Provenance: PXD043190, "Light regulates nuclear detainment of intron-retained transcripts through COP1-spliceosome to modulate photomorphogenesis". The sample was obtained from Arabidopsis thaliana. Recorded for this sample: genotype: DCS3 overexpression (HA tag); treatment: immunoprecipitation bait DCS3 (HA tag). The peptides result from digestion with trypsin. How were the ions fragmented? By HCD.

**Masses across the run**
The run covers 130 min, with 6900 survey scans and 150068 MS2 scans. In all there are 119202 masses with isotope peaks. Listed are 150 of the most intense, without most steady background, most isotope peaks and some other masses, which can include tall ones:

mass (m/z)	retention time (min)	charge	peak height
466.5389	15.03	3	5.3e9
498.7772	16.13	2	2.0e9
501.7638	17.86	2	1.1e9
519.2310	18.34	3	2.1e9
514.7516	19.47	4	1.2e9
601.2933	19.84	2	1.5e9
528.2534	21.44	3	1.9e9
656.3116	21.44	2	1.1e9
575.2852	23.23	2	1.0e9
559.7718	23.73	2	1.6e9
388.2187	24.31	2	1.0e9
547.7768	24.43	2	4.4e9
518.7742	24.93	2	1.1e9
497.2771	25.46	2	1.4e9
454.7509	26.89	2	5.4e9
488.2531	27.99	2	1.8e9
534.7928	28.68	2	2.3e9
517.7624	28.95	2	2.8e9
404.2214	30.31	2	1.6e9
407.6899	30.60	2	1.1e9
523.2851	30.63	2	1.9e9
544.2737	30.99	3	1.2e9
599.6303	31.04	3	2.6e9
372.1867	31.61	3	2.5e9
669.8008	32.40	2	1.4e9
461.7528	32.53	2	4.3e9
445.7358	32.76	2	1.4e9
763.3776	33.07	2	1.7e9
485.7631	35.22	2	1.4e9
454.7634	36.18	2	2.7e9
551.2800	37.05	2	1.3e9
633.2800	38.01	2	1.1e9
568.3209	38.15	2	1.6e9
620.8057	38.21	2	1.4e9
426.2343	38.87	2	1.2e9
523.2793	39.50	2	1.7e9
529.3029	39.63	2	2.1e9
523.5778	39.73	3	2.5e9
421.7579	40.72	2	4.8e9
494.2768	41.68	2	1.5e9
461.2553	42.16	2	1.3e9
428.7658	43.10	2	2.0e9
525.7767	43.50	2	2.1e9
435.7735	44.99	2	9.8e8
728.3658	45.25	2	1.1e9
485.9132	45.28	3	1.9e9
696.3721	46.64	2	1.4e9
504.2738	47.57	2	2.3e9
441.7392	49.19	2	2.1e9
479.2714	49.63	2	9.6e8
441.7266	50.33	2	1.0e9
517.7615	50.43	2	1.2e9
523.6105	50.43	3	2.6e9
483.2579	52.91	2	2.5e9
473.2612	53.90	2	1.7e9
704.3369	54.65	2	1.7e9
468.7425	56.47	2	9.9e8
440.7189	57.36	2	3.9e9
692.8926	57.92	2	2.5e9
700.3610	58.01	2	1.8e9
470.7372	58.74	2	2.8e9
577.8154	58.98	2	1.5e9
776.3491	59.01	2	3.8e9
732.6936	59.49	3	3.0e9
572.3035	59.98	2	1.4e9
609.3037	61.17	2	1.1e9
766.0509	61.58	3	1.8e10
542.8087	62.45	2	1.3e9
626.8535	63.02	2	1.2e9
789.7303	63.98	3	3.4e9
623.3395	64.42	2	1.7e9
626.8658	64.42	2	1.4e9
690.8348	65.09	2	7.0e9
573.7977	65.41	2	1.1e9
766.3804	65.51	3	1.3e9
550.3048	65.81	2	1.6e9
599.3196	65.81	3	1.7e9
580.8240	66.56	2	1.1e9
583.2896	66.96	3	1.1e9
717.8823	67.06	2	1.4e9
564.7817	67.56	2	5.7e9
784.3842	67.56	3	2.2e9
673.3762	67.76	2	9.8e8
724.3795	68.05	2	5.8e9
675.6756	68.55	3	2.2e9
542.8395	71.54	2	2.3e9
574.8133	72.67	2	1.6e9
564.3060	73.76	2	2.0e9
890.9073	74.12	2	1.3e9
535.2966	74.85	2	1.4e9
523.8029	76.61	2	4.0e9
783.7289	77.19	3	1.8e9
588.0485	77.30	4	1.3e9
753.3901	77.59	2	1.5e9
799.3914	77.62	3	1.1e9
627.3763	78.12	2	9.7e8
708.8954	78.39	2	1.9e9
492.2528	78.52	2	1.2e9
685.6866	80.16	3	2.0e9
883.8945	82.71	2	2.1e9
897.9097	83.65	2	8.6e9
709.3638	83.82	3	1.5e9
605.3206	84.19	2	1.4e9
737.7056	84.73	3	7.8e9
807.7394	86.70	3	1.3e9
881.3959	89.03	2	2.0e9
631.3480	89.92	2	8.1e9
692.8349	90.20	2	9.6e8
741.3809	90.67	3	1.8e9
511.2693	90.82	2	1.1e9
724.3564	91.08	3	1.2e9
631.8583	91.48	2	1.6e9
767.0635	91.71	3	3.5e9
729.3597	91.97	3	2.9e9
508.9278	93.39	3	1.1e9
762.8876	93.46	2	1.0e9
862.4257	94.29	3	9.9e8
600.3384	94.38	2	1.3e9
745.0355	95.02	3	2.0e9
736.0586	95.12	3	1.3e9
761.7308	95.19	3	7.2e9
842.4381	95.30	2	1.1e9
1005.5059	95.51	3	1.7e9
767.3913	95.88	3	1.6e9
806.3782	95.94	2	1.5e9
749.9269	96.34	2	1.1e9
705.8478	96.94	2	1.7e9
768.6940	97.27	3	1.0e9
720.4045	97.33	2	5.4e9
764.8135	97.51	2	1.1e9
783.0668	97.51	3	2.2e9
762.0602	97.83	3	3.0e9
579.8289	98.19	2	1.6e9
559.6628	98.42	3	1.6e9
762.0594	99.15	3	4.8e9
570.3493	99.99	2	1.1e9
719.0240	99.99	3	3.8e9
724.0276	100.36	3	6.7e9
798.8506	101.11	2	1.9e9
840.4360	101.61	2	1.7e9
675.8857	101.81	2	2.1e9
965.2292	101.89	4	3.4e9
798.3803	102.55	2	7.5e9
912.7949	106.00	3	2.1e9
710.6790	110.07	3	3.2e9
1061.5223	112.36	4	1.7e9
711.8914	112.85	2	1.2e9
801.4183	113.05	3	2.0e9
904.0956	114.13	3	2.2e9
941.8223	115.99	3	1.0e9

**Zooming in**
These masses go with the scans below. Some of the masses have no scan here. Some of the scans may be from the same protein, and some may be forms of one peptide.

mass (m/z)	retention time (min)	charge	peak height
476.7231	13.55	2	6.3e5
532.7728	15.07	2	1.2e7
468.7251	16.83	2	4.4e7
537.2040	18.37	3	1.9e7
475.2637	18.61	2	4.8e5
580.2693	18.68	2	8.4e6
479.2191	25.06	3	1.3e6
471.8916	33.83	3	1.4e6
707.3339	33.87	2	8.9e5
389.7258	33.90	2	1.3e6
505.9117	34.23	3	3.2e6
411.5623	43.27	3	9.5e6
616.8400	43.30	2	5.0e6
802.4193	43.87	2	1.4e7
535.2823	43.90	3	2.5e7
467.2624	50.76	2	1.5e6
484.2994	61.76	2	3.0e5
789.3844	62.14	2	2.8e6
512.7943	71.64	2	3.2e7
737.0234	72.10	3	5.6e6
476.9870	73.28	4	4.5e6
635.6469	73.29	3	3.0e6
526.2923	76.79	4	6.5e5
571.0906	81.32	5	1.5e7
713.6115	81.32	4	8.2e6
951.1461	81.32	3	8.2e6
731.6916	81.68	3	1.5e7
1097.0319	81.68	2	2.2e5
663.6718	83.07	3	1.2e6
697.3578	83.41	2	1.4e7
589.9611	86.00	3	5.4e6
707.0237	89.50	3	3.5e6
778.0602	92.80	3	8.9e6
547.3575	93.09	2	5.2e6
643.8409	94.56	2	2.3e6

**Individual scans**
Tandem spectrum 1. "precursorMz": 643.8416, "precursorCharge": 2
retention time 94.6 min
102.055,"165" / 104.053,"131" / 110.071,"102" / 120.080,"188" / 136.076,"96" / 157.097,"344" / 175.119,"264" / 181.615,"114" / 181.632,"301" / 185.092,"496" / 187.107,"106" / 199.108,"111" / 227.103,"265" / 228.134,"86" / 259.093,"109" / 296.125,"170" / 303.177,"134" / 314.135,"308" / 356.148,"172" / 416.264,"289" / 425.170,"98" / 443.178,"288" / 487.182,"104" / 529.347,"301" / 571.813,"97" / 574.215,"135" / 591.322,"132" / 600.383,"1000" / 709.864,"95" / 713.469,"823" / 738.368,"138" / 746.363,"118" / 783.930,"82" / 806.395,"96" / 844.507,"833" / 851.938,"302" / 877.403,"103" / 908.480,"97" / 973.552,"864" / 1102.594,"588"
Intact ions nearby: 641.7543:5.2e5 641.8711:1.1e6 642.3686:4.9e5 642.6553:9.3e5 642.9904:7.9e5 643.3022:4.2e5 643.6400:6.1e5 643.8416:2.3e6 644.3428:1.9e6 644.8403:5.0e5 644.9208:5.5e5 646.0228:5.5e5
Fragment assignments: 175.119 y1 | 303.177 y2 | 416.264 y3 | 529.347 y4 | 600.383 y5 | 713.469 y6 | 844.507 y7 | 973.552 y8 | 1102.594 y9 | 185.092 b2 | 314.135 b3 | 443.178 b4 | 574.215 b5 | 591.322 y10-H2O++ | 296.125 b3-H2O | 425.170 b4-H2O | 157.097 a2 | 199.108 int(PE-CO) | 227.103 int(PE) | 259.093 int(EE) | 356.148 int(PEE) | 102.055 Imm-E | 104.053 Imm-M
Call: SPEEMLAILQR (confidence 99%)

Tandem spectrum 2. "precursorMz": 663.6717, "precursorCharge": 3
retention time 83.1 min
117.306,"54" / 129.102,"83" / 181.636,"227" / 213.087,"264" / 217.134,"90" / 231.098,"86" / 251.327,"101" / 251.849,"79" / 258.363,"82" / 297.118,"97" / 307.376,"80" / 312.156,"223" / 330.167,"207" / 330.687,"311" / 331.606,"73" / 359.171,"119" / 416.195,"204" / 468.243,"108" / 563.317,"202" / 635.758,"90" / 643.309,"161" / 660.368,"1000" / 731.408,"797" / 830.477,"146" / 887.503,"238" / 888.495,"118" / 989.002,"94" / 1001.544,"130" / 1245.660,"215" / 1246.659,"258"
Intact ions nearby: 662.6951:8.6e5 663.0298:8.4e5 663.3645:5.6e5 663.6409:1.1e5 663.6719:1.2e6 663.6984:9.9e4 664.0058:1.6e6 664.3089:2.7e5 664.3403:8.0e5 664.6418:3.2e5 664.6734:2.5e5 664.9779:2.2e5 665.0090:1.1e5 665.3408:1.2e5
Fragment assignments: 563.317 y5 | 660.368 y6 | 330.687 y6++ | 731.408 y7 | 830.477 y8 | 887.503 y9 | 1001.544 y10 | 1245.660 y12 | 231.098 b2 | 330.167 b3 | 643.309 b6 | 213.087 b2-H2O | 312.156 b3-H2O | 359.171 int(PFN) | 416.195 int(PFNG) | 1246.659 y12 iso1
Call: (+42.01)-STVQNATPFNGVAPSTTVR (confidence 99%)

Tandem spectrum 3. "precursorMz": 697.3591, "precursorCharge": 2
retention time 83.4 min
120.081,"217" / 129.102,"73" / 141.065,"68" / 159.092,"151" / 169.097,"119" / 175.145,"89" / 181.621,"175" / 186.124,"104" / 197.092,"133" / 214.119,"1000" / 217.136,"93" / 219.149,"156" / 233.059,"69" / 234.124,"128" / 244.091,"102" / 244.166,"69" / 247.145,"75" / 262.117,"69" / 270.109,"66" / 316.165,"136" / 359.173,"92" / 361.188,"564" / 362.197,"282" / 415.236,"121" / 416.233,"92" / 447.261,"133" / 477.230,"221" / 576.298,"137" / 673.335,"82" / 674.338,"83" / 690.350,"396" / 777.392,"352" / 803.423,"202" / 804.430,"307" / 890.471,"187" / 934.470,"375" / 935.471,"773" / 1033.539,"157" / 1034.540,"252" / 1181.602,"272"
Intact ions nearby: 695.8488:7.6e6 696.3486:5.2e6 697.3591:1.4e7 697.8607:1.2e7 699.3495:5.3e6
Fragment assignments: 362.197 y3 | 477.230 y4 | 576.298 y5 | 690.350 y6 | 803.423 y7 | 934.470 y8 | 1033.539 y9 | 214.119 b2 | 361.188 b3 | 129.102 y1-H2O | 197.092 b2-NH3 | 186.124 a2 | 219.149 int(FV-CO) | 234.124 int(NF-CO) | 247.145 int(FV) | 262.117 int(NF) | 359.173 int(MLN) | 120.081 Imm-F
Call: VNFVMLNVDNTK (confidence 99%)

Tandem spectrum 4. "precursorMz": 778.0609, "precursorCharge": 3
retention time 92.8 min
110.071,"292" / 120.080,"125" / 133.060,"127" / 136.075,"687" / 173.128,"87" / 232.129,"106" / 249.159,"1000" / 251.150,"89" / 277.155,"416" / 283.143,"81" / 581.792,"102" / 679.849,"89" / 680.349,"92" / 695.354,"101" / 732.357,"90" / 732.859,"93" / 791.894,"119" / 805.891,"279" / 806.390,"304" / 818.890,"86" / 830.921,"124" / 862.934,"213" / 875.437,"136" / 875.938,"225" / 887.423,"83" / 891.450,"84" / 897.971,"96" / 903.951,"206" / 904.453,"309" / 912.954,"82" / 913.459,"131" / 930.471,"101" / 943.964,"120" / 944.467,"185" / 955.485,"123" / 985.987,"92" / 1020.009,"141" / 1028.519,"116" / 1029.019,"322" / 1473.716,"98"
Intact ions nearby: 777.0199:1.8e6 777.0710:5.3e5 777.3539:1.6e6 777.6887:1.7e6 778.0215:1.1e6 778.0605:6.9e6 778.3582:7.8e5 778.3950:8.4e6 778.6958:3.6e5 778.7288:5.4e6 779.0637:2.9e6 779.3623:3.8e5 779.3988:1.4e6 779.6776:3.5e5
Fragment assignments: 133.060 y1 | 232.129 y2 | 1028.519 y18++ | 277.155 b2 | 818.890 b14++ | 875.437 b15++ | 943.964 b16++ | 1020.009 y18-NH3++ | 249.159 a2 | 251.150 int(LH) | 110.071 Imm-H | 120.080 Imm-F | 136.075 Imm-Y | 875.938 b15++ iso1 | 944.467 b16++ iso1
Call: LYFDSVGHYSRPDVLHLTVN (confidence 90%)

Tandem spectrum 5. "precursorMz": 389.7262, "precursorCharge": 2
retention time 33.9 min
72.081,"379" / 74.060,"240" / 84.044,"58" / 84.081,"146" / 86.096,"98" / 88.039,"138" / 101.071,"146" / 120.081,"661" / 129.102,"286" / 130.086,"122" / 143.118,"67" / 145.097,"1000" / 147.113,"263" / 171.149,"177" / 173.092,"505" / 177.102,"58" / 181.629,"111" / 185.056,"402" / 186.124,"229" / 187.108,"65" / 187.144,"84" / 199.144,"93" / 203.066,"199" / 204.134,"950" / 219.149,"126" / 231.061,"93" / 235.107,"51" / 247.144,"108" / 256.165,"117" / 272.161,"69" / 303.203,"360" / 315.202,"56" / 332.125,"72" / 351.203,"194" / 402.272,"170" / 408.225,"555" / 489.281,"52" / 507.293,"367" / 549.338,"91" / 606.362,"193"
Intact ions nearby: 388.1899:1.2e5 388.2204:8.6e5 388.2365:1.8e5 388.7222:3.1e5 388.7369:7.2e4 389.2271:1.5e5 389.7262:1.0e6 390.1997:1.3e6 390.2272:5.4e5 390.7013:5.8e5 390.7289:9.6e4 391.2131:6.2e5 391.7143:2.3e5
Fragment assignments: 147.113 y1 | 204.134 y2 | 351.203 y3 | 408.225 y4 | 507.293 y5 | 606.362 y6 | 173.092 b2 | 272.161 b3 | 129.102 y1-H2O | 130.086 y1-NH3 | 186.124 y2-H2O | 187.108 y2-NH3 | 74.060 a1 | 145.097 a2 | 171.149 int(VV-CO) | 199.144 int(VV) | 256.165 int(VVG) | 72.081 Imm-V | 84.081 Imm-K-NH3 | 120.081 Imm-F
Call: TAVVGFGK (confidence 99%)

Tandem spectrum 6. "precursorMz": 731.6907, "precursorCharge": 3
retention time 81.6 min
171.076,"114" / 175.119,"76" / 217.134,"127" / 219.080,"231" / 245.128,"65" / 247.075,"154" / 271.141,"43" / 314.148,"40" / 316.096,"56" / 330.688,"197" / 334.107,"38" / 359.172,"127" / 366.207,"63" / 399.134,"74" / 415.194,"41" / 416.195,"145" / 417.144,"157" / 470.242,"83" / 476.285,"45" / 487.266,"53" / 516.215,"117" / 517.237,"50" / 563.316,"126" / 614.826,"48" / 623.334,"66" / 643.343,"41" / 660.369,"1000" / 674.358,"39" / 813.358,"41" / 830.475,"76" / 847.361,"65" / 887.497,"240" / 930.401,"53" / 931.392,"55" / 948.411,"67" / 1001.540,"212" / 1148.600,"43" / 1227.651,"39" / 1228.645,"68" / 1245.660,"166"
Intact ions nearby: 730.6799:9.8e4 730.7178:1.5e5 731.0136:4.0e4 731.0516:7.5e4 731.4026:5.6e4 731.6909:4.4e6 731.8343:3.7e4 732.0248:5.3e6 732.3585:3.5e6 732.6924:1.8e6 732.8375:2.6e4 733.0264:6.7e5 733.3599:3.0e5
Compared with scan 2, the neutral mass is about 204.06 Da heavier. The peaks in common include scan 2's y5, y6, y6++, y8, y9, y10 and y12. Moved by the same mass: scan 2's b6 to 847.361 (b8 here).
Fragment assignments: 175.119 y1 | 476.285 y4 | 563.316 y5 | 660.369 y6 | 330.688 y6++ | 366.207 y7++ | 830.475 y8 | 887.497 y9 | 1001.540 y10 | 1148.600 y11 | 1245.660 y12 | 623.334 y12++ | 247.075 b2 | 334.107 b3 | 847.361 b8 | 948.411 b9 | 643.343 y6-NH3 | 1227.651 y12-H2O | 1228.645 y12-NH3 | 614.826 y12-NH3++ | 316.096 b3-H2O | 417.144 b4-H2O | 516.215 b5-H2O | 930.401 b9-H2O | 931.392 b9-NH3 | 219.080 a2 | 217.134 int(PF-CO) | 245.128 int(PF) | 271.141 int(NGV) | 314.148 int(QNA) | 359.172 int(PFN) | 415.194 int(QNAT) | 416.195 int(PFNG)
Call: DMSTVQNATPFNGVAPSTTVR (confidence 99%)

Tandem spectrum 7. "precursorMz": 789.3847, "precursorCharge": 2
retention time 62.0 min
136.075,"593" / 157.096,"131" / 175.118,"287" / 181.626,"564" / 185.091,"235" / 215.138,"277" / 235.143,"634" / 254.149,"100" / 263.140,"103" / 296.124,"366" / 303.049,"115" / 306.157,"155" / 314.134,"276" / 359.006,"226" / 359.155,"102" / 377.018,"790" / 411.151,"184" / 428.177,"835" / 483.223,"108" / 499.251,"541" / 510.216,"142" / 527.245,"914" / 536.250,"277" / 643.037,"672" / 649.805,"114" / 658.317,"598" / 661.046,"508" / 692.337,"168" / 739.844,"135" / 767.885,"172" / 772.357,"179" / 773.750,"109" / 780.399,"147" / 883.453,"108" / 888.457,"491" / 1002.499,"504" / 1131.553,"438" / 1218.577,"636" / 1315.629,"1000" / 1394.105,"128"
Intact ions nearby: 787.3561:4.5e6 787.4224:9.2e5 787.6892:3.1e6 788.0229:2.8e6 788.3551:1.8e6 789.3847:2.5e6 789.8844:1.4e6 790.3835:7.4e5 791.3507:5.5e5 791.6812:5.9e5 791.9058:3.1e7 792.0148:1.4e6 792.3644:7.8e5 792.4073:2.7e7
Fragment assignments: 175.118 y1 | 306.157 y2 | 536.250 y4 | 692.337 y6 | 888.457 y8 | 1002.499 y9 | 1131.553 y10 | 1218.577 y11 | 1315.629 y12 | 658.317 y12++ | 739.844 y13++ | 263.140 b2 | 649.805 y12-NH3++ | 772.357 b7-NH3 | 235.143 a2 | 157.096 int(GV) | 185.091 int(PS) | 254.149 int(VPG) | 296.124 int(PSE-H2O) | 314.134 int(PSE) | 428.177 int(PSEN) | 527.245 int(PSENV) | 136.075 Imm-Y
Call: VYPSENVPGVTEMR (confidence 99%)

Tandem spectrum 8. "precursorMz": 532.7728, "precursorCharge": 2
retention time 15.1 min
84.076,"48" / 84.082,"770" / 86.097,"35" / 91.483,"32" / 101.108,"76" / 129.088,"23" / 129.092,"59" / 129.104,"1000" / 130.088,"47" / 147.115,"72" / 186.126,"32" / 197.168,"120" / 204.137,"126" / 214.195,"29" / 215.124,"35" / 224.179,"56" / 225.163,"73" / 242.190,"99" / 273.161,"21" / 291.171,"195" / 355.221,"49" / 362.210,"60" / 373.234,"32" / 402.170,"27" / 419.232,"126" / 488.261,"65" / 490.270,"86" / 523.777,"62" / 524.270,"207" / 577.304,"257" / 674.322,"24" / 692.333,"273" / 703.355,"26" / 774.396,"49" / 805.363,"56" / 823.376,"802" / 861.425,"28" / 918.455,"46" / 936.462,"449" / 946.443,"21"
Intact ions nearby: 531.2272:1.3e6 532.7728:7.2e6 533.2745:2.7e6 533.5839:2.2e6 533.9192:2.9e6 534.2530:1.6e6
Fragment assignments: 147.115 y1 | 204.137 y2 | 291.171 y3 | 692.333 y7 | 823.376 y8 | 936.462 y9 | 242.190 b2 | 373.234 b3 | 774.396 b7 | 861.425 b8 | 918.455 b9 | 129.104 y1-H2O | 130.088 y1-NH3 | 186.126 y2-H2O | 273.161 y3-H2O | 674.322 y7-H2O | 805.363 y8-H2O | 224.179 b2-H2O | 225.163 b2-NH3 | 355.221 b3-H2O | 101.108 a1 | 214.195 a2 | 523.777 p-H2O++ | 524.270 p-NH3++ | 402.170 int(NTEG) | 84.082 Imm-K-NH3 | 86.097 Imm-L/I
Call: KLMNTEGSGK (confidence 99%)

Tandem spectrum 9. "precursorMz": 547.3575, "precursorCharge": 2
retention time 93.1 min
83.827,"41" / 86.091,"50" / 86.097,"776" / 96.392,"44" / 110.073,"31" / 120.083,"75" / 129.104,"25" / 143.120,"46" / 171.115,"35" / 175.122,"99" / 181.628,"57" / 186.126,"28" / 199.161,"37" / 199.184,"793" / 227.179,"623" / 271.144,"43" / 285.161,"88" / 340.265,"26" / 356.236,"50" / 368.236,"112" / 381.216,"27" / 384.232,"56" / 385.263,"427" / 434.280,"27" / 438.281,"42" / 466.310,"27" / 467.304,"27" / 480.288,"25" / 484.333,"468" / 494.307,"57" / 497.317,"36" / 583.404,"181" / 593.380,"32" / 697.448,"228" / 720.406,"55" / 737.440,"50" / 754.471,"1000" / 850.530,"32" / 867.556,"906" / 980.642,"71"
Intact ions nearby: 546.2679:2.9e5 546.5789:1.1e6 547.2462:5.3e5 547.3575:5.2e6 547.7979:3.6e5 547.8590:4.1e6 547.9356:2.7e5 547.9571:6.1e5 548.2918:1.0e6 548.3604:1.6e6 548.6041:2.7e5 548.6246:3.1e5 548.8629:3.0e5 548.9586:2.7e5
Fragment assignments: 175.122 y1 | 385.263 y3 | 484.333 y4 | 583.404 y5 | 697.448 y6 | 754.471 y7 | 867.556 y8 | 434.280 y8++ | 980.642 y9 | 227.179 b2 | 340.265 b3 | 368.236 y3-NH3 | 467.304 y4-NH3 | 737.440 y7-NH3 | 850.530 y8-NH3 | 494.307 b5-NH3 | 593.380 b6-NH3 | 199.184 a2 | 143.120 int(LG-CO) | 171.115 int(LG) | 271.144 int(GNV) | 285.161 int(LGN) | 384.232 int(LGNV) | 86.097 Imm-L/I
Call: LLLGNVVPLR (confidence 99%)

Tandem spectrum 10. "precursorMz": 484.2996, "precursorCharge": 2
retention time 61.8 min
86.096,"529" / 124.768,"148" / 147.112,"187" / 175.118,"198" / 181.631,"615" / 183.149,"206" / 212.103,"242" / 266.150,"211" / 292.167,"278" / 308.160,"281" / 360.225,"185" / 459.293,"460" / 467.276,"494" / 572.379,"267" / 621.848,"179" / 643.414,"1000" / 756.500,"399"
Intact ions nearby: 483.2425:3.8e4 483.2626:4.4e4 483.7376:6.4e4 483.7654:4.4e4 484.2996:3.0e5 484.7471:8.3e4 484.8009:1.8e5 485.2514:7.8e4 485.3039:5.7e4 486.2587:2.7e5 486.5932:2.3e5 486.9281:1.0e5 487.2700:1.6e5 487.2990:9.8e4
Fragment assignments: 147.112 y1 | 360.225 y3 | 459.293 y4 | 572.379 y5 | 643.414 y6 | 756.500 y7 | 212.103 b2 | 308.160 b3-NH3 | 86.096 Imm-L/I
Call: NPLAIVNVK (confidence 99%)

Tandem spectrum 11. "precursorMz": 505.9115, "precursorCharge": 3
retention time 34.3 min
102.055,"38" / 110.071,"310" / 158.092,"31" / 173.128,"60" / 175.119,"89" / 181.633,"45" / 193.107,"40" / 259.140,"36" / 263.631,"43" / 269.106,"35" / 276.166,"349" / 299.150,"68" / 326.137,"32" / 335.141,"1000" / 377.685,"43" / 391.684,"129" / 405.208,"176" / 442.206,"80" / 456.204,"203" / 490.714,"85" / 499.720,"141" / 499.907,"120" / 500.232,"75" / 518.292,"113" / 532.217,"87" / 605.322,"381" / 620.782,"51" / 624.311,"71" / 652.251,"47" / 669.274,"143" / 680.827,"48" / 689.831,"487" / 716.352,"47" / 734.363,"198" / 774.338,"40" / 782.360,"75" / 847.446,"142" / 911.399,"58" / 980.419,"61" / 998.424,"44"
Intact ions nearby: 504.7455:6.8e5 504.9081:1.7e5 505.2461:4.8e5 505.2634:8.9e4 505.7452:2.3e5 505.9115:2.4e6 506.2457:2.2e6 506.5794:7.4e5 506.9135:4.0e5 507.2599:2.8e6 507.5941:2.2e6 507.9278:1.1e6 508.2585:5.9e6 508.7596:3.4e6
Fragment assignments: 175.119 y1 | 276.166 y2 | 405.208 y3 | 518.292 y4 | 605.322 y5 | 734.363 y6 | 847.446 y7 | 624.311 y10++ | 689.831 y11++ | 269.106 b2 | 669.274 b5 | 335.141 b5++ | 782.360 b6 | 391.684 b6++ | 911.399 b7 | 456.204 b7++ | 998.424 b8 | 499.720 b8++ | 620.782 b10++ | 158.092 y1-NH3 | 259.140 y2-NH3 | 716.352 y6-H2O | 680.827 y11-H2O++ | 652.251 b5-NH3 | 326.137 b5-H2O++ | 980.419 b8-H2O | 490.714 b8-H2O++ | 499.907 p-H2O+++ | 500.232 p-NH3+++ | 532.217 int(MRED) | 102.055 Imm-E | 110.071 Imm-H
Call: HMREDIESIETR (confidence 99%)

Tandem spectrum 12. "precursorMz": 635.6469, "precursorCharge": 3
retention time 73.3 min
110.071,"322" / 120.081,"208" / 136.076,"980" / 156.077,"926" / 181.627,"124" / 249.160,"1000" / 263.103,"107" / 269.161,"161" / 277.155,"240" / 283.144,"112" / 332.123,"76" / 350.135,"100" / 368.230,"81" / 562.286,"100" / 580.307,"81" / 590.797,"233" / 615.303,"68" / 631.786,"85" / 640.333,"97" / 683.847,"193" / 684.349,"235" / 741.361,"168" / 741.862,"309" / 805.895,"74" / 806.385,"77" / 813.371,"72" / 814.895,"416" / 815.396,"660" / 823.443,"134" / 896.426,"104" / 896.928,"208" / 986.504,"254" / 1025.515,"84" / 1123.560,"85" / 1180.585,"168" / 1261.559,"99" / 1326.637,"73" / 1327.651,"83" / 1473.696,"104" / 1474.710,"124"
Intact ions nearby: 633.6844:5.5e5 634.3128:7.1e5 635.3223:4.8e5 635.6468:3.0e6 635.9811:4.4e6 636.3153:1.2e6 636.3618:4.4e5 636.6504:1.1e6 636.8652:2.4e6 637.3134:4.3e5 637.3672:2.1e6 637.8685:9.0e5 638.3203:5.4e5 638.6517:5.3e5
Fragment assignments: 156.077 y1 | 269.161 y2 | 368.230 y3 | 580.307 y5 | 823.443 y7 | 986.504 y8 | 1123.560 y9 | 562.286 y9++ | 1180.585 y10 | 590.797 y10++ | 640.333 y11++ | 683.847 y12++ | 741.361 y13++ | 814.895 y14++ | 896.426 y15++ | 277.155 b2 | 805.895 y14-H2O++ | 806.385 y14-NH3++ | 249.160 a2 | 263.103 int(FD) | 332.123 int(FDS-H2O) | 350.135 int(FDS) | 110.071 Imm-H | 120.081 Imm-F | 136.076 Imm-Y | 684.349 y12++ iso1 | 815.396 y14++ iso1 | 896.928 y15++ iso1
Call: LYFDSVGHYSRPDVLH (confidence 99%)

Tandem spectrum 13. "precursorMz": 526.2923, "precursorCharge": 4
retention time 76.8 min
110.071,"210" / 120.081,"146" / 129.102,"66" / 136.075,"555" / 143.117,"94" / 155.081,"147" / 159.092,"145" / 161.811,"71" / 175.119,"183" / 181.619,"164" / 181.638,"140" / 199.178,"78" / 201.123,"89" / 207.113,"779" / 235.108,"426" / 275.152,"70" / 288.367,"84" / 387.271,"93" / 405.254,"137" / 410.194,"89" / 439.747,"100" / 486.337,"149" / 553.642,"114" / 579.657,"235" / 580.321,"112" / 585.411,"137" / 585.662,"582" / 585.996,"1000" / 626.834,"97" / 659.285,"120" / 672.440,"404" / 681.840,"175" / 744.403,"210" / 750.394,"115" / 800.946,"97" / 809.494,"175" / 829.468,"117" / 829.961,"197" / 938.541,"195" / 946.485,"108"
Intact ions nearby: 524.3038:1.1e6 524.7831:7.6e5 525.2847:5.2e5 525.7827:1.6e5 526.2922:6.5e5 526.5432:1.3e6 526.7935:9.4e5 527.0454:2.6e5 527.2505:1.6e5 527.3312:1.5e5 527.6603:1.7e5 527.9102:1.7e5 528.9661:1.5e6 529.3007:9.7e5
Fragment assignments: 175.119 y1 | 387.271 y3 | 486.337 y4 | 585.411 y5 | 672.440 y6 | 809.494 y7 | 405.254 y7++ | 938.541 y8 | 744.403 y13++ | 800.946 y14++ | 829.468 y15++ | 585.662 y16+++ | 235.108 b2 | 207.113 a2 | 155.081 int(PG) | 110.071 Imm-H | 136.075 Imm-Y | 585.996 y16+++ iso1
Call: AYIPGIGHNLQEHSVVLVR (confidence 99%)

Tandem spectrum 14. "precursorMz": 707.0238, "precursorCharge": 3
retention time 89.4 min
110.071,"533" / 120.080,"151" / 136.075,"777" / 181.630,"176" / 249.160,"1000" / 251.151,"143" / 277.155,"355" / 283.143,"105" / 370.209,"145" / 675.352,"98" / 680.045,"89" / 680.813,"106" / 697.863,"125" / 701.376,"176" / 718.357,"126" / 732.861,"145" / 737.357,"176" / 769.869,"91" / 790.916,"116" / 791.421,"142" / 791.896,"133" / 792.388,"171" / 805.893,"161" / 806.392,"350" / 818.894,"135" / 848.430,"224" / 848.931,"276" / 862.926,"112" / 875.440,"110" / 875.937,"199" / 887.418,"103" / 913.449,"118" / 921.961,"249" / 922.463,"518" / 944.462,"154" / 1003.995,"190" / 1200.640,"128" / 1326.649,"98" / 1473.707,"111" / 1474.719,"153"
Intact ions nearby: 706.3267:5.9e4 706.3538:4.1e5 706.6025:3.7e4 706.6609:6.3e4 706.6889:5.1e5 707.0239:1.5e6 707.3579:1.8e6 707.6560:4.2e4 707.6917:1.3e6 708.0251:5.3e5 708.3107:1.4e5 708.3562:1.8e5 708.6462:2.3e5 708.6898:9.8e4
Relative to scan 4, this peptide measures about 213.11 Da lighter. The peaks in common include scan 4's b2, b14++ and b15++. Shifted by that mass, divided by the ion's charge: scan 4's y18++ to 921.961 (y16++ here).
Fragment assignments: 370.209 y3 | 1200.640 y10 | 697.863 y12++ | 790.916 y14++ | 848.430 y15++ | 921.961 y16++ | 277.155 b2 | 818.894 b14++ | 875.440 b15++ | 913.449 y16-NH3++ | 249.160 a2 | 251.151 int(LH) | 110.071 Imm-H | 120.080 Imm-F | 136.075 Imm-Y | 791.421 y14++ iso1 | 848.931 y15++ iso1 | 875.937 b15++ iso1 | 922.463 y16++ iso1
Call: LYFDSVGHYSRPDVLHLT (confidence 90%)

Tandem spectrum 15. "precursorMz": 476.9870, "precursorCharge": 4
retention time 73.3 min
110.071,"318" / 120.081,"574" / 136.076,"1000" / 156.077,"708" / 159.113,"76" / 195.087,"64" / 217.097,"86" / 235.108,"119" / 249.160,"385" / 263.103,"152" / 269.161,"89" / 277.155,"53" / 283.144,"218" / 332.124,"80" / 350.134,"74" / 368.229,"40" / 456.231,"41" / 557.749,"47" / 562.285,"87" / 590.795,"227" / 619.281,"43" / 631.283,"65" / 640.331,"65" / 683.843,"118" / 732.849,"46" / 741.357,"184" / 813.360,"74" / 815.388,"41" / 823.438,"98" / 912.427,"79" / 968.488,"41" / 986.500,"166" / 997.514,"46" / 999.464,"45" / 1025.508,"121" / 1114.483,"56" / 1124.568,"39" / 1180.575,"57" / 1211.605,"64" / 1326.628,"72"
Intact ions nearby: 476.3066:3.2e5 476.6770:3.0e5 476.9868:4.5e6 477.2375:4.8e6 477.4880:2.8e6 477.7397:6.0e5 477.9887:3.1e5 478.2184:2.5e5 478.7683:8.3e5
The same neutral mass as scan 12, in a different charge state and at about the same time. Shared peaks include scan 12's y7, y8, y9++, y10, y10++, y11++, y12++ and y13++.
Fragment assignments: 156.077 y1 | 269.161 y2 | 368.229 y3 | 823.438 y7 | 986.500 y8 | 562.285 y9++ | 1180.575 y10 | 590.795 y10++ | 640.331 y11++ | 683.843 y12++ | 456.231 y12+++ | 741.357 y13++ | 277.155 b2 | 968.488 y8-H2O | 732.849 y13-NH3++ | 249.160 a2 | 195.087 int(GH) | 235.108 int(FD-CO) | 263.103 int(FD) | 332.124 int(FDS-H2O) | 350.134 int(FDS) | 110.071 Imm-H | 120.081 Imm-F | 136.076 Imm-Y
Call: LYFDSVGHYSRPDVLH (confidence 99%)

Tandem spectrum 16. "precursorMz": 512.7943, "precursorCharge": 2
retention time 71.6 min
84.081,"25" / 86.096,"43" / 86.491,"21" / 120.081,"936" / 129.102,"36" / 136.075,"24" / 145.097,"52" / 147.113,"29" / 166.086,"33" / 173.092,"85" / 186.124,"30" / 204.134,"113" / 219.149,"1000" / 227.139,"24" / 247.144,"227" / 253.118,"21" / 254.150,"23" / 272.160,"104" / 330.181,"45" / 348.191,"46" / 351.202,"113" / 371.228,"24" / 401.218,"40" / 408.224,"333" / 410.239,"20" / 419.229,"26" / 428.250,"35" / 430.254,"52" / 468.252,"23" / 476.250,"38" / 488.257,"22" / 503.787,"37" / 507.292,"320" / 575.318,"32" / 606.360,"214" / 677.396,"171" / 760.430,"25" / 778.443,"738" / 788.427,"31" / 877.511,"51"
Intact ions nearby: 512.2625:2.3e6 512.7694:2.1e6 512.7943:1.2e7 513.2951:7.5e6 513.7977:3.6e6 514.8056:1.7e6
Compared with scan 5, this peptide measures about 246.14 Da heavier. Recurring here: that scan's y1, y2, y3, y4, y5 and y6. Shifted by that mass: that scan's b2 to 419.229 (b4 here).
Fragment assignments: 147.113 y1 | 204.134 y2 | 351.202 y3 | 408.224 y4 | 507.292 y5 | 254.150 y5++ | 606.360 y6 | 677.396 y7 | 778.443 y8 | 877.511 y9 | 247.144 b2 | 348.191 b3 | 419.229 b4 | 129.102 y1-H2O | 186.124 y2-H2O | 760.430 y8-H2O | 430.254 y9-H2O++ | 330.181 b3-H2O | 401.218 b4-H2O | 219.149 a2 | 503.787 p-H2O++ | 145.097 int(TA-CO) | 173.092 int(TA) | 272.160 int(VTA) | 371.228 int(VTAV) | 84.081 Imm-K-NH3 | 120.081 Imm-F
Call: FVTAVVGFGK (confidence 99%)

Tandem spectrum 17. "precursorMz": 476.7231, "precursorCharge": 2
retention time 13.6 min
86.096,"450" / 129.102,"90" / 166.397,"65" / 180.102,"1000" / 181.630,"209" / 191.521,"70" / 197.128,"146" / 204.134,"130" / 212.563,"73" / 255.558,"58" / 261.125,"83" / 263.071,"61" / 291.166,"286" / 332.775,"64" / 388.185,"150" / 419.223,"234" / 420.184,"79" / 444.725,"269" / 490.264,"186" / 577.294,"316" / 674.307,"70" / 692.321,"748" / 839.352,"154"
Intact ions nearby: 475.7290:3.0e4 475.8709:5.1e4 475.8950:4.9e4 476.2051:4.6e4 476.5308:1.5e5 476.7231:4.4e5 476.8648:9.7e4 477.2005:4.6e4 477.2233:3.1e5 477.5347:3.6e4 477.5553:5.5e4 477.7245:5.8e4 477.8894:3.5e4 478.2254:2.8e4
Compared with scan 8, the neutral mass is about 112.10 Da lighter. Recurring here: that scan's y2, y3 and y7.
Fragment assignments: 204.134 y2 | 291.166 y3 | 692.321 y7 | 839.352 y8 | 420.184 y8++ | 261.125 b2 | 129.102 y1-H2O | 674.307 y7-H2O | 388.185 y8-CH4SO++ | 197.128 b2-CH4SO | 444.725 p-CH4SO++ | 86.096 Imm-L/I
Call: LM(+15.99)NTEGSGK (confidence 75%)

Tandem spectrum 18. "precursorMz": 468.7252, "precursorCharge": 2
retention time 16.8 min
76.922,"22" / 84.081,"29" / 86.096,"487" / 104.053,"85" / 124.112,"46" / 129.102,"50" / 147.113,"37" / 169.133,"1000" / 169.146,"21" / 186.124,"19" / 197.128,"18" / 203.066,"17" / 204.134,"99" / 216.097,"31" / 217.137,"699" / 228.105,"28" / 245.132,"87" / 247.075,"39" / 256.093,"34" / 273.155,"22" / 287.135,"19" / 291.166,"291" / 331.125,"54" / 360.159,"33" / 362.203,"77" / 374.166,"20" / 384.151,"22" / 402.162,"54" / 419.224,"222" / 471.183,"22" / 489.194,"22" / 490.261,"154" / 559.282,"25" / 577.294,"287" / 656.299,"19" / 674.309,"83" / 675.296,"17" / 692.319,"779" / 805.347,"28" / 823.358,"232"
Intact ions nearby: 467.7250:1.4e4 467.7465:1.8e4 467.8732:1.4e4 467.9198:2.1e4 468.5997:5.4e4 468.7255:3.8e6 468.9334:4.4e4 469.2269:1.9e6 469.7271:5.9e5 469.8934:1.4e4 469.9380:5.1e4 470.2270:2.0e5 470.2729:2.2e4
Against scan 8, the neutral mass is about 128.10 Da lighter. Shared peaks include that scan's y1, y2, y3, y7 and y8. Shifted by that mass: that scan's b3 to 245.132 (b2 here).
Fragment assignments: 147.113 y1 | 204.134 y2 | 291.166 y3 | 692.319 y7 | 823.358 y8 | 245.132 b2 | 129.102 y1-H2O | 186.124 y2-H2O | 273.155 y3-H2O | 674.309 y7-H2O | 675.296 y7-NH3 | 805.347 y8-H2O | 217.137 a2 | 216.097 int(NT) | 331.125 int(EGSG) | 402.162 int(NTEG) | 84.081 Imm-K-NH3 | 86.096 Imm-L/I | 104.053 Imm-M
Call: LMNTEGSGK (confidence 90%)

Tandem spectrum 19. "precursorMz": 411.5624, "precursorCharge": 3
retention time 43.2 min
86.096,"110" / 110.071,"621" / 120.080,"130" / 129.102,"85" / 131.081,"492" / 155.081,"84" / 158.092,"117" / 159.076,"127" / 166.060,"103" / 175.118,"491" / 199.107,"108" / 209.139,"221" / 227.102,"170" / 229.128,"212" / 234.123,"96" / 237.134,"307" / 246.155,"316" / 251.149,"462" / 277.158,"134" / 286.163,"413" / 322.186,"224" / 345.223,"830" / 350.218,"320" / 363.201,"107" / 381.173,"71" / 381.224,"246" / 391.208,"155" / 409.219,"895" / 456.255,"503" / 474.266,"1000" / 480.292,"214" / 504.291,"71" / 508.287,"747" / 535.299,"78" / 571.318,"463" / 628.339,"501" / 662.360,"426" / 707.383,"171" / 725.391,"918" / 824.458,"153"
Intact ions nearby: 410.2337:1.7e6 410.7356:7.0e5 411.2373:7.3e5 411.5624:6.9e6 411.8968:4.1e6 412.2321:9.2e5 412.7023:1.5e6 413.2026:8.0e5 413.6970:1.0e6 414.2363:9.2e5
Fragment assignments: 175.118 y1 | 246.155 y2 | 345.223 y3 | 474.266 y4 | 571.318 y5 | 286.163 y5++ | 628.339 y6 | 725.391 y7 | 363.201 y7++ | 824.458 y8 | 159.076 b2 | 409.219 b4 | 508.287 b5 | 662.360 b7 | 158.092 y1-NH3 | 229.128 y2-NH3 | 456.255 y4-H2O | 277.158 y5-H2O++ | 707.383 y7-H2O | 391.208 b4-H2O | 131.081 a2 | 381.224 a4 | 480.292 a5 | 155.081 int(PG) | 199.107 int(PE-CO) | 209.139 int(HV-CO) | 227.102 int(PE) | 237.134 int(HV) | 251.149 int(IH) | 322.186 int(AIH) | 350.218 int(IHV) | 381.173 int(PGPE) | 86.096 Imm-L/I | 110.071 Imm-H
Call: SAIHVPGPEVAR (confidence 99%)

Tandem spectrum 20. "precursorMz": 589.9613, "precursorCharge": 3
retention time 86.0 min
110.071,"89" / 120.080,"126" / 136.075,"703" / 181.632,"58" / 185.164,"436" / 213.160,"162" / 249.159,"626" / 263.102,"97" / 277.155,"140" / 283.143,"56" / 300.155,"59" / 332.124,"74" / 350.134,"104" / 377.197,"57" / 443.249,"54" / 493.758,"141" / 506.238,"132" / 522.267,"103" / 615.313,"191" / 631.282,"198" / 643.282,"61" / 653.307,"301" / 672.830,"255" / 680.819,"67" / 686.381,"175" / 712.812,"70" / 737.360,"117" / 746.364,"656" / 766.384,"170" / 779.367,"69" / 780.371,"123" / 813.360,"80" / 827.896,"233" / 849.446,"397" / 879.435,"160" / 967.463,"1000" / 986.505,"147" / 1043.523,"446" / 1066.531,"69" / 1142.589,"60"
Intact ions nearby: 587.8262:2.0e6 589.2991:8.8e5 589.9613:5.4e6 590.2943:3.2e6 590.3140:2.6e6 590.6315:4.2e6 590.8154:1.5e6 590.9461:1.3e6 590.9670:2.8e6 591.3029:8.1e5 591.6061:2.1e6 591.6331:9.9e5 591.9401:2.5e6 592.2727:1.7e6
Against scan 12, this peptide measures about 137.06 Da lighter. Recurring here: that scan's b2. Moved by the same mass, divided by the ion's charge: scan 12's y5 to 443.249 (y4 here), y7 to 686.381 (y6 here), y8 to 849.446 (y7 here), y9 to 986.505 (y8 here), y9++ to 493.758 (y8++ here).
Fragment assignments: 443.249 y4 | 686.381 y6 | 849.446 y7 | 986.505 y8 | 493.758 y8++ | 1043.523 y9 | 522.267 y9++ | 1142.589 y10 | 615.313 y11++ | 672.830 y12++ | 746.364 y13++ | 827.896 y14++ | 277.155 b2 | 213.160 y2-H2O | 737.360 y13-H2O++ | 249.159 a2 | 263.102 int(FD) | 332.124 int(FDS-H2O) | 350.134 int(FDS) | 110.071 Imm-H | 120.080 Imm-F | 136.075 Imm-Y
Call: LYFDSVGHYSRPDVL (confidence 99%)

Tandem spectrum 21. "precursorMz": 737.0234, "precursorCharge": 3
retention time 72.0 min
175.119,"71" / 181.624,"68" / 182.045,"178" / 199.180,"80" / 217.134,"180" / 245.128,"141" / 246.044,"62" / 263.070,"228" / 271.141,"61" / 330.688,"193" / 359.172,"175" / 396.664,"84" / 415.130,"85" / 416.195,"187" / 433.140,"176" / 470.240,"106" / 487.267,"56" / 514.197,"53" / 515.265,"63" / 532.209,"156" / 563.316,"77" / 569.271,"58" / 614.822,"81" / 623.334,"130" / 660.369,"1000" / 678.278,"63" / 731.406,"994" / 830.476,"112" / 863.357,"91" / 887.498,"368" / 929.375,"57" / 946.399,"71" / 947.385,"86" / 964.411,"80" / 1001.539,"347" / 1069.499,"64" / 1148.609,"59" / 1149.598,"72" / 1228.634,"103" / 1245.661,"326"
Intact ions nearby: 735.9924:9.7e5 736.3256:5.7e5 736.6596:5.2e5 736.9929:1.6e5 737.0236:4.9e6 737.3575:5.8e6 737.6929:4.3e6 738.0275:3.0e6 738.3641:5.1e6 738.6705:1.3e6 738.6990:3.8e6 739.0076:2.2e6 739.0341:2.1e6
Against scan 6, the neutral mass is about 16.00 Da heavier. Shared peaks include that scan's y6, y6++, y8, y9, y10, y11, y12 and y12++. Moved by the same mass: that scan's b2 to 263.070, b8 to 863.357, b9 to 964.411.
Fragment assignments: 175.119 y1 | 563.316 y5 | 660.369 y6 | 330.688 y6++ | 731.406 y7 | 830.476 y8 | 887.498 y9 | 1001.539 y10 | 1148.609 y11 | 1245.661 y12 | 623.334 y12++ | 263.070 b2 | 678.278 b6 | 863.357 b8 | 964.411 b9 | 1228.634 y12-NH3 | 614.822 y12-NH3++ | 433.140 b4-H2O | 532.209 b5-H2O | 946.399 b9-H2O | 947.385 b9-NH3 | 217.134 int(PF-CO) | 245.128 int(PF) | 271.141 int(NGV) | 359.172 int(PFN) | 416.195 int(PFNG) | 515.265 int(PFNGV)
Call: DM(+15.99)STVQNATPFNGVAPSTTVR (confidence 99%)

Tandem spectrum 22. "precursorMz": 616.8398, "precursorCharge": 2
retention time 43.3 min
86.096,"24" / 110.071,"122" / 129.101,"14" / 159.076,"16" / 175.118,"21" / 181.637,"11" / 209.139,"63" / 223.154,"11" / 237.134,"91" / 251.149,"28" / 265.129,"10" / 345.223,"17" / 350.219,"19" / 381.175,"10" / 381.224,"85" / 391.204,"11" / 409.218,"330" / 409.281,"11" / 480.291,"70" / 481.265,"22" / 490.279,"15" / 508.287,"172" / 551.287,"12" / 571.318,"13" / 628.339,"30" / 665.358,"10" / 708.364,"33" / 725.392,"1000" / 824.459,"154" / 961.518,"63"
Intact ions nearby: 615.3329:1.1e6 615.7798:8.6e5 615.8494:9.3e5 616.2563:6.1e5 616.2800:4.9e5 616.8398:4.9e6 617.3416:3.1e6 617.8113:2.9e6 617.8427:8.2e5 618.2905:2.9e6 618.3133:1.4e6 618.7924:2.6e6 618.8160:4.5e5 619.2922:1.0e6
The same neutral mass as scan 19, at another charge and at about the same time. Recurring here: scan 19's b4, b5, y1, y3, y5, y6, y7 and y8.
Fragment assignments: 175.118 y1 | 345.223 y3 | 571.318 y5 | 628.339 y6 | 725.392 y7 | 824.459 y8 | 961.518 y9 | 481.265 y9++ | 159.076 b2 | 409.218 b4 | 508.287 b5 | 708.364 y7-NH3 | 391.204 b4-H2O | 490.279 b5-H2O | 381.224 a4 | 480.291 a5 | 209.139 int(HV-CO) | 223.154 int(IH-CO) | 237.134 int(HV) | 251.149 int(IH) | 350.219 int(IHV) | 381.175 int(PGPE) | 86.096 Imm-L/I | 110.071 Imm-H
Call: SAIHVPGPEVAR (confidence 99%)

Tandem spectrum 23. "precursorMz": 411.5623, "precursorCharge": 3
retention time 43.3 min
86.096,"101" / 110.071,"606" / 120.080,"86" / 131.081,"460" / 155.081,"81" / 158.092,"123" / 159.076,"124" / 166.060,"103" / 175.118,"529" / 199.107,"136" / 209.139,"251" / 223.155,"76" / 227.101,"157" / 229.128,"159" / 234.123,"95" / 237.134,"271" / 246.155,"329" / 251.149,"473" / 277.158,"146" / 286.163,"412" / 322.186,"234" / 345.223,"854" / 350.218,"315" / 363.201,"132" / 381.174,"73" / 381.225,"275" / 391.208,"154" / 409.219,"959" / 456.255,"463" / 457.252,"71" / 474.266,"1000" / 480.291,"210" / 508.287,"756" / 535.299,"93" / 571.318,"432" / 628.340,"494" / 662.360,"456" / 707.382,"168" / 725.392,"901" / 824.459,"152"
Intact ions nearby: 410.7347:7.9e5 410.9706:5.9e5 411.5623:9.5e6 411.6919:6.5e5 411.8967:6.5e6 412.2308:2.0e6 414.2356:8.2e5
Same neutral mass as scan 22, in a different charge state and at about the same time. Shared peaks include scan 22's b4, b5, y1, y3, y5, y6, y7 and y8.
Fragment assignments: 175.118 y1 | 246.155 y2 | 345.223 y3 | 474.266 y4 | 571.318 y5 | 286.163 y5++ | 628.340 y6 | 725.392 y7 | 363.201 y7++ | 824.459 y8 | 159.076 b2 | 409.219 b4 | 508.287 b5 | 662.360 b7 | 158.092 y1-NH3 | 229.128 y2-NH3 | 456.255 y4-H2O | 277.158 y5-H2O++ | 707.382 y7-H2O | 391.208 b4-H2O | 131.081 a2 | 381.225 a4 | 480.291 a5 | 155.081 int(PG) | 199.107 int(PE-CO) | 209.139 int(HV-CO) | 223.155 int(IH-CO) | 227.101 int(PE) | 237.134 int(HV) | 251.149 int(IH) | 322.186 int(AIH) | 350.218 int(IHV) | 381.174 int(PGPE) | 86.096 Imm-L/I | 110.071 Imm-H
Call: SAIHVPGPEVAR (confidence 99%)

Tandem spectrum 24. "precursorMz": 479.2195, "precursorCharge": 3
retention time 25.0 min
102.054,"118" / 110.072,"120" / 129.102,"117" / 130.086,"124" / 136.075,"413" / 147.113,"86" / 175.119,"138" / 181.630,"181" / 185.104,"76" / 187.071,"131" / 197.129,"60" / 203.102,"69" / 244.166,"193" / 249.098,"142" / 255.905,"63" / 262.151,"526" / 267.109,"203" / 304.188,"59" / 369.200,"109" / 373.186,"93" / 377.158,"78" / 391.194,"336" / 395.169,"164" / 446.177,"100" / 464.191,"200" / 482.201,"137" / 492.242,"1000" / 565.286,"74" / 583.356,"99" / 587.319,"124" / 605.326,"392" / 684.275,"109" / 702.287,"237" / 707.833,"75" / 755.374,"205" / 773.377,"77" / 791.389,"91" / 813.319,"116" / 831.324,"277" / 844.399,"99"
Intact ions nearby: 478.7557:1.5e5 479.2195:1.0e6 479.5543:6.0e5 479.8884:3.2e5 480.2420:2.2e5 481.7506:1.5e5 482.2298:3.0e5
Fragment assignments: 175.119 y1 | 262.151 y2 | 391.194 y3 | 492.242 y4 | 605.326 y5 | 791.389 y7 | 267.109 b2 | 395.169 b3 | 482.201 b4 | 702.287 b6 | 831.324 b7 | 373.186 y3-H2O | 587.319 y5-H2O | 773.377 y7-H2O | 249.098 b2-H2O | 377.158 b3-H2O | 464.191 b4-H2O | 684.275 b6-H2O | 813.319 b7-H2O | 102.054 a1 | 187.071 int(GE) | 110.072 Imm-H | 136.075 Imm-Y
Call: EHQSYGELTESR (confidence 99%)

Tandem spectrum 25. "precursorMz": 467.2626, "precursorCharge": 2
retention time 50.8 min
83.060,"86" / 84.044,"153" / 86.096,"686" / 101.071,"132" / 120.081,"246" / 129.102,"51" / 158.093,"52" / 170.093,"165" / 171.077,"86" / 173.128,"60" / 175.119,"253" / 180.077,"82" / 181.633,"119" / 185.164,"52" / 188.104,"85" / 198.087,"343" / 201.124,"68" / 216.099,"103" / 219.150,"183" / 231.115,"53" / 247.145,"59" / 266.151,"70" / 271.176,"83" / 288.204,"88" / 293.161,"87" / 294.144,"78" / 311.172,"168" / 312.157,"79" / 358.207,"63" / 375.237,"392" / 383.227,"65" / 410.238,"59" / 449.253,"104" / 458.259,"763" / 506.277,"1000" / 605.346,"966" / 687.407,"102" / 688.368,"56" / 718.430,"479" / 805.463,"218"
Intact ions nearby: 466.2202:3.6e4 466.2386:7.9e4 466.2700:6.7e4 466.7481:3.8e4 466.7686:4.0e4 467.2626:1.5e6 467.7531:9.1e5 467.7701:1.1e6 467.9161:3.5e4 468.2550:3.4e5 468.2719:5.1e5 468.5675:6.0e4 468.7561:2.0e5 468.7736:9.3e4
Fragment assignments: 175.119 y1 | 288.204 y2 | 375.237 y3 | 506.277 y4 | 605.346 y5 | 718.430 y6 | 805.463 y7 | 216.099 b2 | 158.093 y1-NH3 | 271.176 y2-NH3 | 358.207 y3-NH3 | 198.087 b2-H2O | 311.172 b3-H2O | 312.157 b3-NH3 | 410.238 b4-H2O | 101.071 a1 | 188.104 a2 | 458.259 p-H2O++ | 173.128 int(SI-CO) | 201.124 int(SI) | 84.044 Imm-Q-NH3 | 86.096 Imm-L/I
Call: QSIVMSIR (confidence 99%)

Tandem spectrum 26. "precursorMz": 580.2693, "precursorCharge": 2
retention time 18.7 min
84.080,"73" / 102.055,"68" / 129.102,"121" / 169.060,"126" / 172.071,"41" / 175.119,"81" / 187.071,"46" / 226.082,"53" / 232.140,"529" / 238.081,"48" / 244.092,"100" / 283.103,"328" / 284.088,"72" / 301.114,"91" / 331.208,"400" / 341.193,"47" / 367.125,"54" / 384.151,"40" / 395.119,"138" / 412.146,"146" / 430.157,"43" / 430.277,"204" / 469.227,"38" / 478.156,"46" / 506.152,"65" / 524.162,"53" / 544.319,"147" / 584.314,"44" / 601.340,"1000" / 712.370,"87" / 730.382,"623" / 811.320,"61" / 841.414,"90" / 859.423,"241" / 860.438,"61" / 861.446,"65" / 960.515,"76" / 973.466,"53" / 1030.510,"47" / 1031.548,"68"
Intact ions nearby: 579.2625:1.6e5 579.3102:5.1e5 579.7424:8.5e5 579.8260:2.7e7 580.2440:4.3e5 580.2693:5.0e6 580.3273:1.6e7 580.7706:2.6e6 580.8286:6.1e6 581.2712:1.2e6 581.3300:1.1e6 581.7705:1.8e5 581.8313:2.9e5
Fragment assignments: 175.119 y1 | 232.140 y2 | 331.208 y3 | 430.277 y4 | 544.319 y5 | 601.340 y6 | 730.382 y7 | 859.423 y8 | 973.466 y9 | 187.071 b2 | 301.114 b3 | 430.157 b4 | 584.314 y6-NH3 | 712.370 y7-H2O | 841.414 y8-H2O | 169.060 b2-H2O | 283.103 b3-H2O | 284.088 b3-NH3 | 412.146 b4-H2O | 811.320 b8-H2O | 102.055 a1 | 172.071 int(GN) | 226.082 int(NE-H2O) | 244.092 int(NE)
Call: EGNEEGNVVGR (confidence 99%)

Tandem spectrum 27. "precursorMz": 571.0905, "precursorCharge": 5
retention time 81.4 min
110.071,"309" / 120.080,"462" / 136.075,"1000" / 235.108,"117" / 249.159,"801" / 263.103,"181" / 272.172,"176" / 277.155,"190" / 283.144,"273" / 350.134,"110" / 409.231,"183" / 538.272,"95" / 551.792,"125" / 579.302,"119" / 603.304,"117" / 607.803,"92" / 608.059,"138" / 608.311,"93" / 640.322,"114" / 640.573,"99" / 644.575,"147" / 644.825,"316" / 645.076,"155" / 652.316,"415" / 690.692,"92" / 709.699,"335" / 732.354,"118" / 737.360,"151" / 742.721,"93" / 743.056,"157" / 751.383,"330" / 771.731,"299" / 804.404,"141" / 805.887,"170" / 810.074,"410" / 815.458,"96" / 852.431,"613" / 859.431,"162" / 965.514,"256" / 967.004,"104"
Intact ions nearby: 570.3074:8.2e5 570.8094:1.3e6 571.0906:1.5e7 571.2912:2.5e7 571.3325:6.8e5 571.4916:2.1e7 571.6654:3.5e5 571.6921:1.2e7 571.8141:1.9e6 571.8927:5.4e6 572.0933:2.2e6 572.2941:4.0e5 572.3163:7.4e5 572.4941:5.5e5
Relative to scan 4, the neutral mass is about 519.26 Da heavier. Recurring here: that scan's b2. Shifted by that mass: scan 4's y1 to 652.316 (y5 here), y2 to 751.383 (y6 here).
Fragment assignments: 272.172 y2 | 409.231 y3 | 538.272 y4 | 652.316 y5 | 751.383 y6 | 852.431 y7 | 965.514 y8 | 551.792 y9++ | 967.004 y16++ | 690.692 y17+++ | 709.699 y18+++ | 742.721 y19+++ | 771.731 y20+++ | 810.074 y21+++ | 277.155 b2 | 249.159 a2 | 235.108 int(FD-CO) | 263.103 int(FD) | 350.134 int(FDS) | 110.071 Imm-H | 120.080 Imm-F | 136.075 Imm-Y | 743.056 y19+++ iso1
Call: LYFDSVGHYSRPDVLHLTVNEHPR (confidence 99%)

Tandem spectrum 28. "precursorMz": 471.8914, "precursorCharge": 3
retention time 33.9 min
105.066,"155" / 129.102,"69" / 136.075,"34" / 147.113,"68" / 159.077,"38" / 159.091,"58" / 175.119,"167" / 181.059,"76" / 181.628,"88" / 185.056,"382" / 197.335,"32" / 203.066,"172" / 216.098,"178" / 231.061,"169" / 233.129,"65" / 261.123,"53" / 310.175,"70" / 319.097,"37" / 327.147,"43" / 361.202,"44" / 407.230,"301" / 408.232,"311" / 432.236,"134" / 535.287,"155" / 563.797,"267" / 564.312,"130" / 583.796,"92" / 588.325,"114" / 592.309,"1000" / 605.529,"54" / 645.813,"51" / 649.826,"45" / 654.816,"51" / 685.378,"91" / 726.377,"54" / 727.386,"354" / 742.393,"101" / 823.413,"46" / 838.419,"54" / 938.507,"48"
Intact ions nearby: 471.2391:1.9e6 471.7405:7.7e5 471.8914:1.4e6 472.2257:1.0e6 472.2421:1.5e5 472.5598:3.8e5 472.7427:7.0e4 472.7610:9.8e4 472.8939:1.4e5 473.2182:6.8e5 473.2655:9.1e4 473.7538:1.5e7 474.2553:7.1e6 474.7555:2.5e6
Fragment assignments: 175.119 y1 | 361.202 y2 | 432.236 y3 | 588.325 y5 | 685.378 y6 | 742.393 y7 | 535.287 y10++ | 563.797 y11++ | 592.309 y12++ | 649.826 y13++ | 231.061 b2 | 583.796 y12-NH3++ | 203.066 a2 | 159.091 Imm-W
Call: DDGGGNRGPGVAWR (confidence 99%)

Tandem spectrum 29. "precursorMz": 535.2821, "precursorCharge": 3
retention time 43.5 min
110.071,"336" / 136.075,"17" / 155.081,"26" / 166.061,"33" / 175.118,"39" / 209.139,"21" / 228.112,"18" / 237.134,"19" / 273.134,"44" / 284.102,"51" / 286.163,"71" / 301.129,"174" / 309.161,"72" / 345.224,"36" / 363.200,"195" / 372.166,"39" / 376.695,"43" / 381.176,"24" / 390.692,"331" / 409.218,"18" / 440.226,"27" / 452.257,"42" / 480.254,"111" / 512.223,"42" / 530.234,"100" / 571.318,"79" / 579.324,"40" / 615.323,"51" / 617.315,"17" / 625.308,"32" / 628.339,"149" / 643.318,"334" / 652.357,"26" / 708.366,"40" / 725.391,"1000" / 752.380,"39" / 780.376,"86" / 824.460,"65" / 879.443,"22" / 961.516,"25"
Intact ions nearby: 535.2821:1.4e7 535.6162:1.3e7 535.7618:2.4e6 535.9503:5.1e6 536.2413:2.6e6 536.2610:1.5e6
Compared with scan 19, this peptide measures about 371.16 Da heavier. Shared peaks include scan 19's y1, y3, y5, y5++, y6, y7, y7++ and y8. Shifted by that mass: scan 19's b2 to 530.234 (b5 here), b4 to 780.376 (b7 here), b5 to 879.443 (b8 here).
Fragment assignments: 175.118 y1 | 345.224 y3 | 571.318 y5 | 286.163 y5++ | 628.339 y6 | 725.391 y7 | 363.200 y7++ | 824.460 y8 | 961.516 y9 | 652.357 y13++ | 301.129 b2 | 372.166 b3 | 530.234 b5 | 643.318 b6 | 780.376 b7 | 390.692 b7++ | 879.443 b8 | 440.226 b8++ | 708.366 y7-NH3 | 512.223 b5-H2O | 625.308 b6-H2O | 273.134 a2 | 615.323 a6 | 752.380 a7 | 155.081 int(PG) | 209.139 int(HV-CO) | 237.134 int(HV) | 381.176 int(PGPE) | 409.218 int(SAIH) | 110.071 Imm-H | 136.075 Imm-Y
Call: YHASAIHVPGPEVAR (confidence 99%)

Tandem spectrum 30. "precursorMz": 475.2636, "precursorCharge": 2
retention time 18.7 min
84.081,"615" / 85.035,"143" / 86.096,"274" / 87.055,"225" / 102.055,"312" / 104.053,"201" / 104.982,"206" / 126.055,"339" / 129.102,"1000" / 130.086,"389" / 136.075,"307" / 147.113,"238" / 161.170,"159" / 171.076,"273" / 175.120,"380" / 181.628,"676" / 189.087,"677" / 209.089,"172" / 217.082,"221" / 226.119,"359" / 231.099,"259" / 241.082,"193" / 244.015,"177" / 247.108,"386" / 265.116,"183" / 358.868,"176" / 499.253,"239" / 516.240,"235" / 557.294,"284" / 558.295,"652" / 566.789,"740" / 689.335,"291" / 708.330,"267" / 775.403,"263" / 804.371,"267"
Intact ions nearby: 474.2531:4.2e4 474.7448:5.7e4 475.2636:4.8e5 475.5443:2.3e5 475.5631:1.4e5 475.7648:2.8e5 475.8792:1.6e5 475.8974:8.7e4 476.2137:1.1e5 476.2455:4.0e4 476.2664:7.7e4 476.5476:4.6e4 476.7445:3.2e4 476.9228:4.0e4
Fragment assignments: nothing assigned
Call: unidentified

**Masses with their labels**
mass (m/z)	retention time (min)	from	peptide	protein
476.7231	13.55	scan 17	LM(+15.99)NTEGSGK (uncertain)	hypothetical protein (A0A7G2EJ65), if the peptide is right
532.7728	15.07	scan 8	KLMNTEGSGK	hypothetical protein (A0A7G2EJ65)
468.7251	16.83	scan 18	LMNTEGSGK	hypothetical protein (A0A7G2EJ65)
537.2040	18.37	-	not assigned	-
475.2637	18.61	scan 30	not assigned	-
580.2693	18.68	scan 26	EGNEEGNVVGR	HCF164
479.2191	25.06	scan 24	EHQSYGELTESR	DRP3A
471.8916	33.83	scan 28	DDGGGNRGPGVAWR	PUX10
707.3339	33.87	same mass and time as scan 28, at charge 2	DDGGGNRGPGVAWR	PUX10
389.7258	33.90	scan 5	TAVVGFGK	RPS30A
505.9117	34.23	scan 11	HMREDIESIETR	SEC3A
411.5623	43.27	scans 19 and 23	SAIHVPGPEVAR	NIT1
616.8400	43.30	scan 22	SAIHVPGPEVAR	NIT1
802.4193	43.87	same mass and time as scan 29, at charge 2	YHASAIHVPGPEVAR	NIT1
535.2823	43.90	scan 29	YHASAIHVPGPEVAR	NIT1
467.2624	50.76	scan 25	QSIVMSIR	SEC3A (or a close relative)
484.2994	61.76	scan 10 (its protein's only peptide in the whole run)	NPLAIVNVK	CFM2 (rests on one peptide)
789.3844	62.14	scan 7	VYPSENVPGVTEMR	SEC3A (or a close relative)
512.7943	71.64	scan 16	FVTAVVGFGK	RPS30A
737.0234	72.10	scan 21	DM(+15.99)STVQNATPFNGVAPSTTVR	NIT1
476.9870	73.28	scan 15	LYFDSVGHYSRPDVLH	NIT1 (or a close relative)
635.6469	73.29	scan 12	LYFDSVGHYSRPDVLH	NIT1 (or a close relative)
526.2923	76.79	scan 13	AYIPGIGHNLQEHSVVLVR	rps12-A
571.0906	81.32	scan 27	LYFDSVGHYSRPDVLHLTVNEHPR	NIT1
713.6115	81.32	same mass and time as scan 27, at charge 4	LYFDSVGHYSRPDVLHLTVNEHPR	NIT1
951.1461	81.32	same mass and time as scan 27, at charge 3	LYFDSVGHYSRPDVLHLTVNEHPR	NIT1
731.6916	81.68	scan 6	DMSTVQNATPFNGVAPSTTVR	NIT1
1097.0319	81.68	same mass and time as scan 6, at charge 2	DMSTVQNATPFNGVAPSTTVR	NIT1
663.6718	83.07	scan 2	(+42.01)-STVQNATPFNGVAPSTTVR	NIT1
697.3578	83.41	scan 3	VNFVMLNVDNTK	HCF164
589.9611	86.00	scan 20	LYFDSVGHYSRPDVL	NIT1 (or a close relative)
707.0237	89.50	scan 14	LYFDSVGHYSRPDVLHLT	NIT1 (or a close relative)
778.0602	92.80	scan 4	LYFDSVGHYSRPDVLHLTVN	NIT1 (or a close relative)
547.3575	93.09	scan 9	LLLGNVVPLR	DRP3A
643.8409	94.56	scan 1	SPEEMLAILQR	PUX10

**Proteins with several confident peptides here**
- Scans 1 and 28: 2 peptides of Plant UBX domain-containing protein 10 (PUX10, Q9M0N1). These scans cover residues 88-101 and 286-296 of its 480 residues.
- Scans 2, 4, 6, 12, 14, 15, 19, 20, 21, 22, 23, 27 and 29: 9 peptides of Nitrilase 1 (NIT1, P32961). These scans cover residues 6-26, 95-109 and 305-328 of its 346 residues. 4 of the peptides could also come from a close relative.
- Scans 3 and 26: 2 peptides of Thioredoxin-like protein HCF164, chloroplastic (HCF164, O23166). These scans cover residues 171-182 and 204-214 of its 261 residues.
- Scans 5 and 16: 2 peptides of Small ribosomal subunit protein eS30z/eS30y/eS30x (RPS30A, P49689). These scans cover residues 44-53 of its 62 residues.
- Scans 7, 11 and 25: 3 peptides of Exocyst complex component SEC3A (SEC3A, Q9SX85). These scans cover residues 24-31, 283-294 and 868-881 of its 887 residues. 2 of the peptides could also come from a close relative.
- Scans 8 and 18: 2 peptides of hypothetical protein (AT9943_LOCUS11353, A0A7G2EJ65). These scans cover residues 91-100 of its 482 residues. Scan 17 may belong here too.
- Scans 9 and 24: 2 peptides of Dynamin-related protein 3A (DRP3A, Q8S944). These scans cover residues 255-264 and 346-357 of its 808 residues.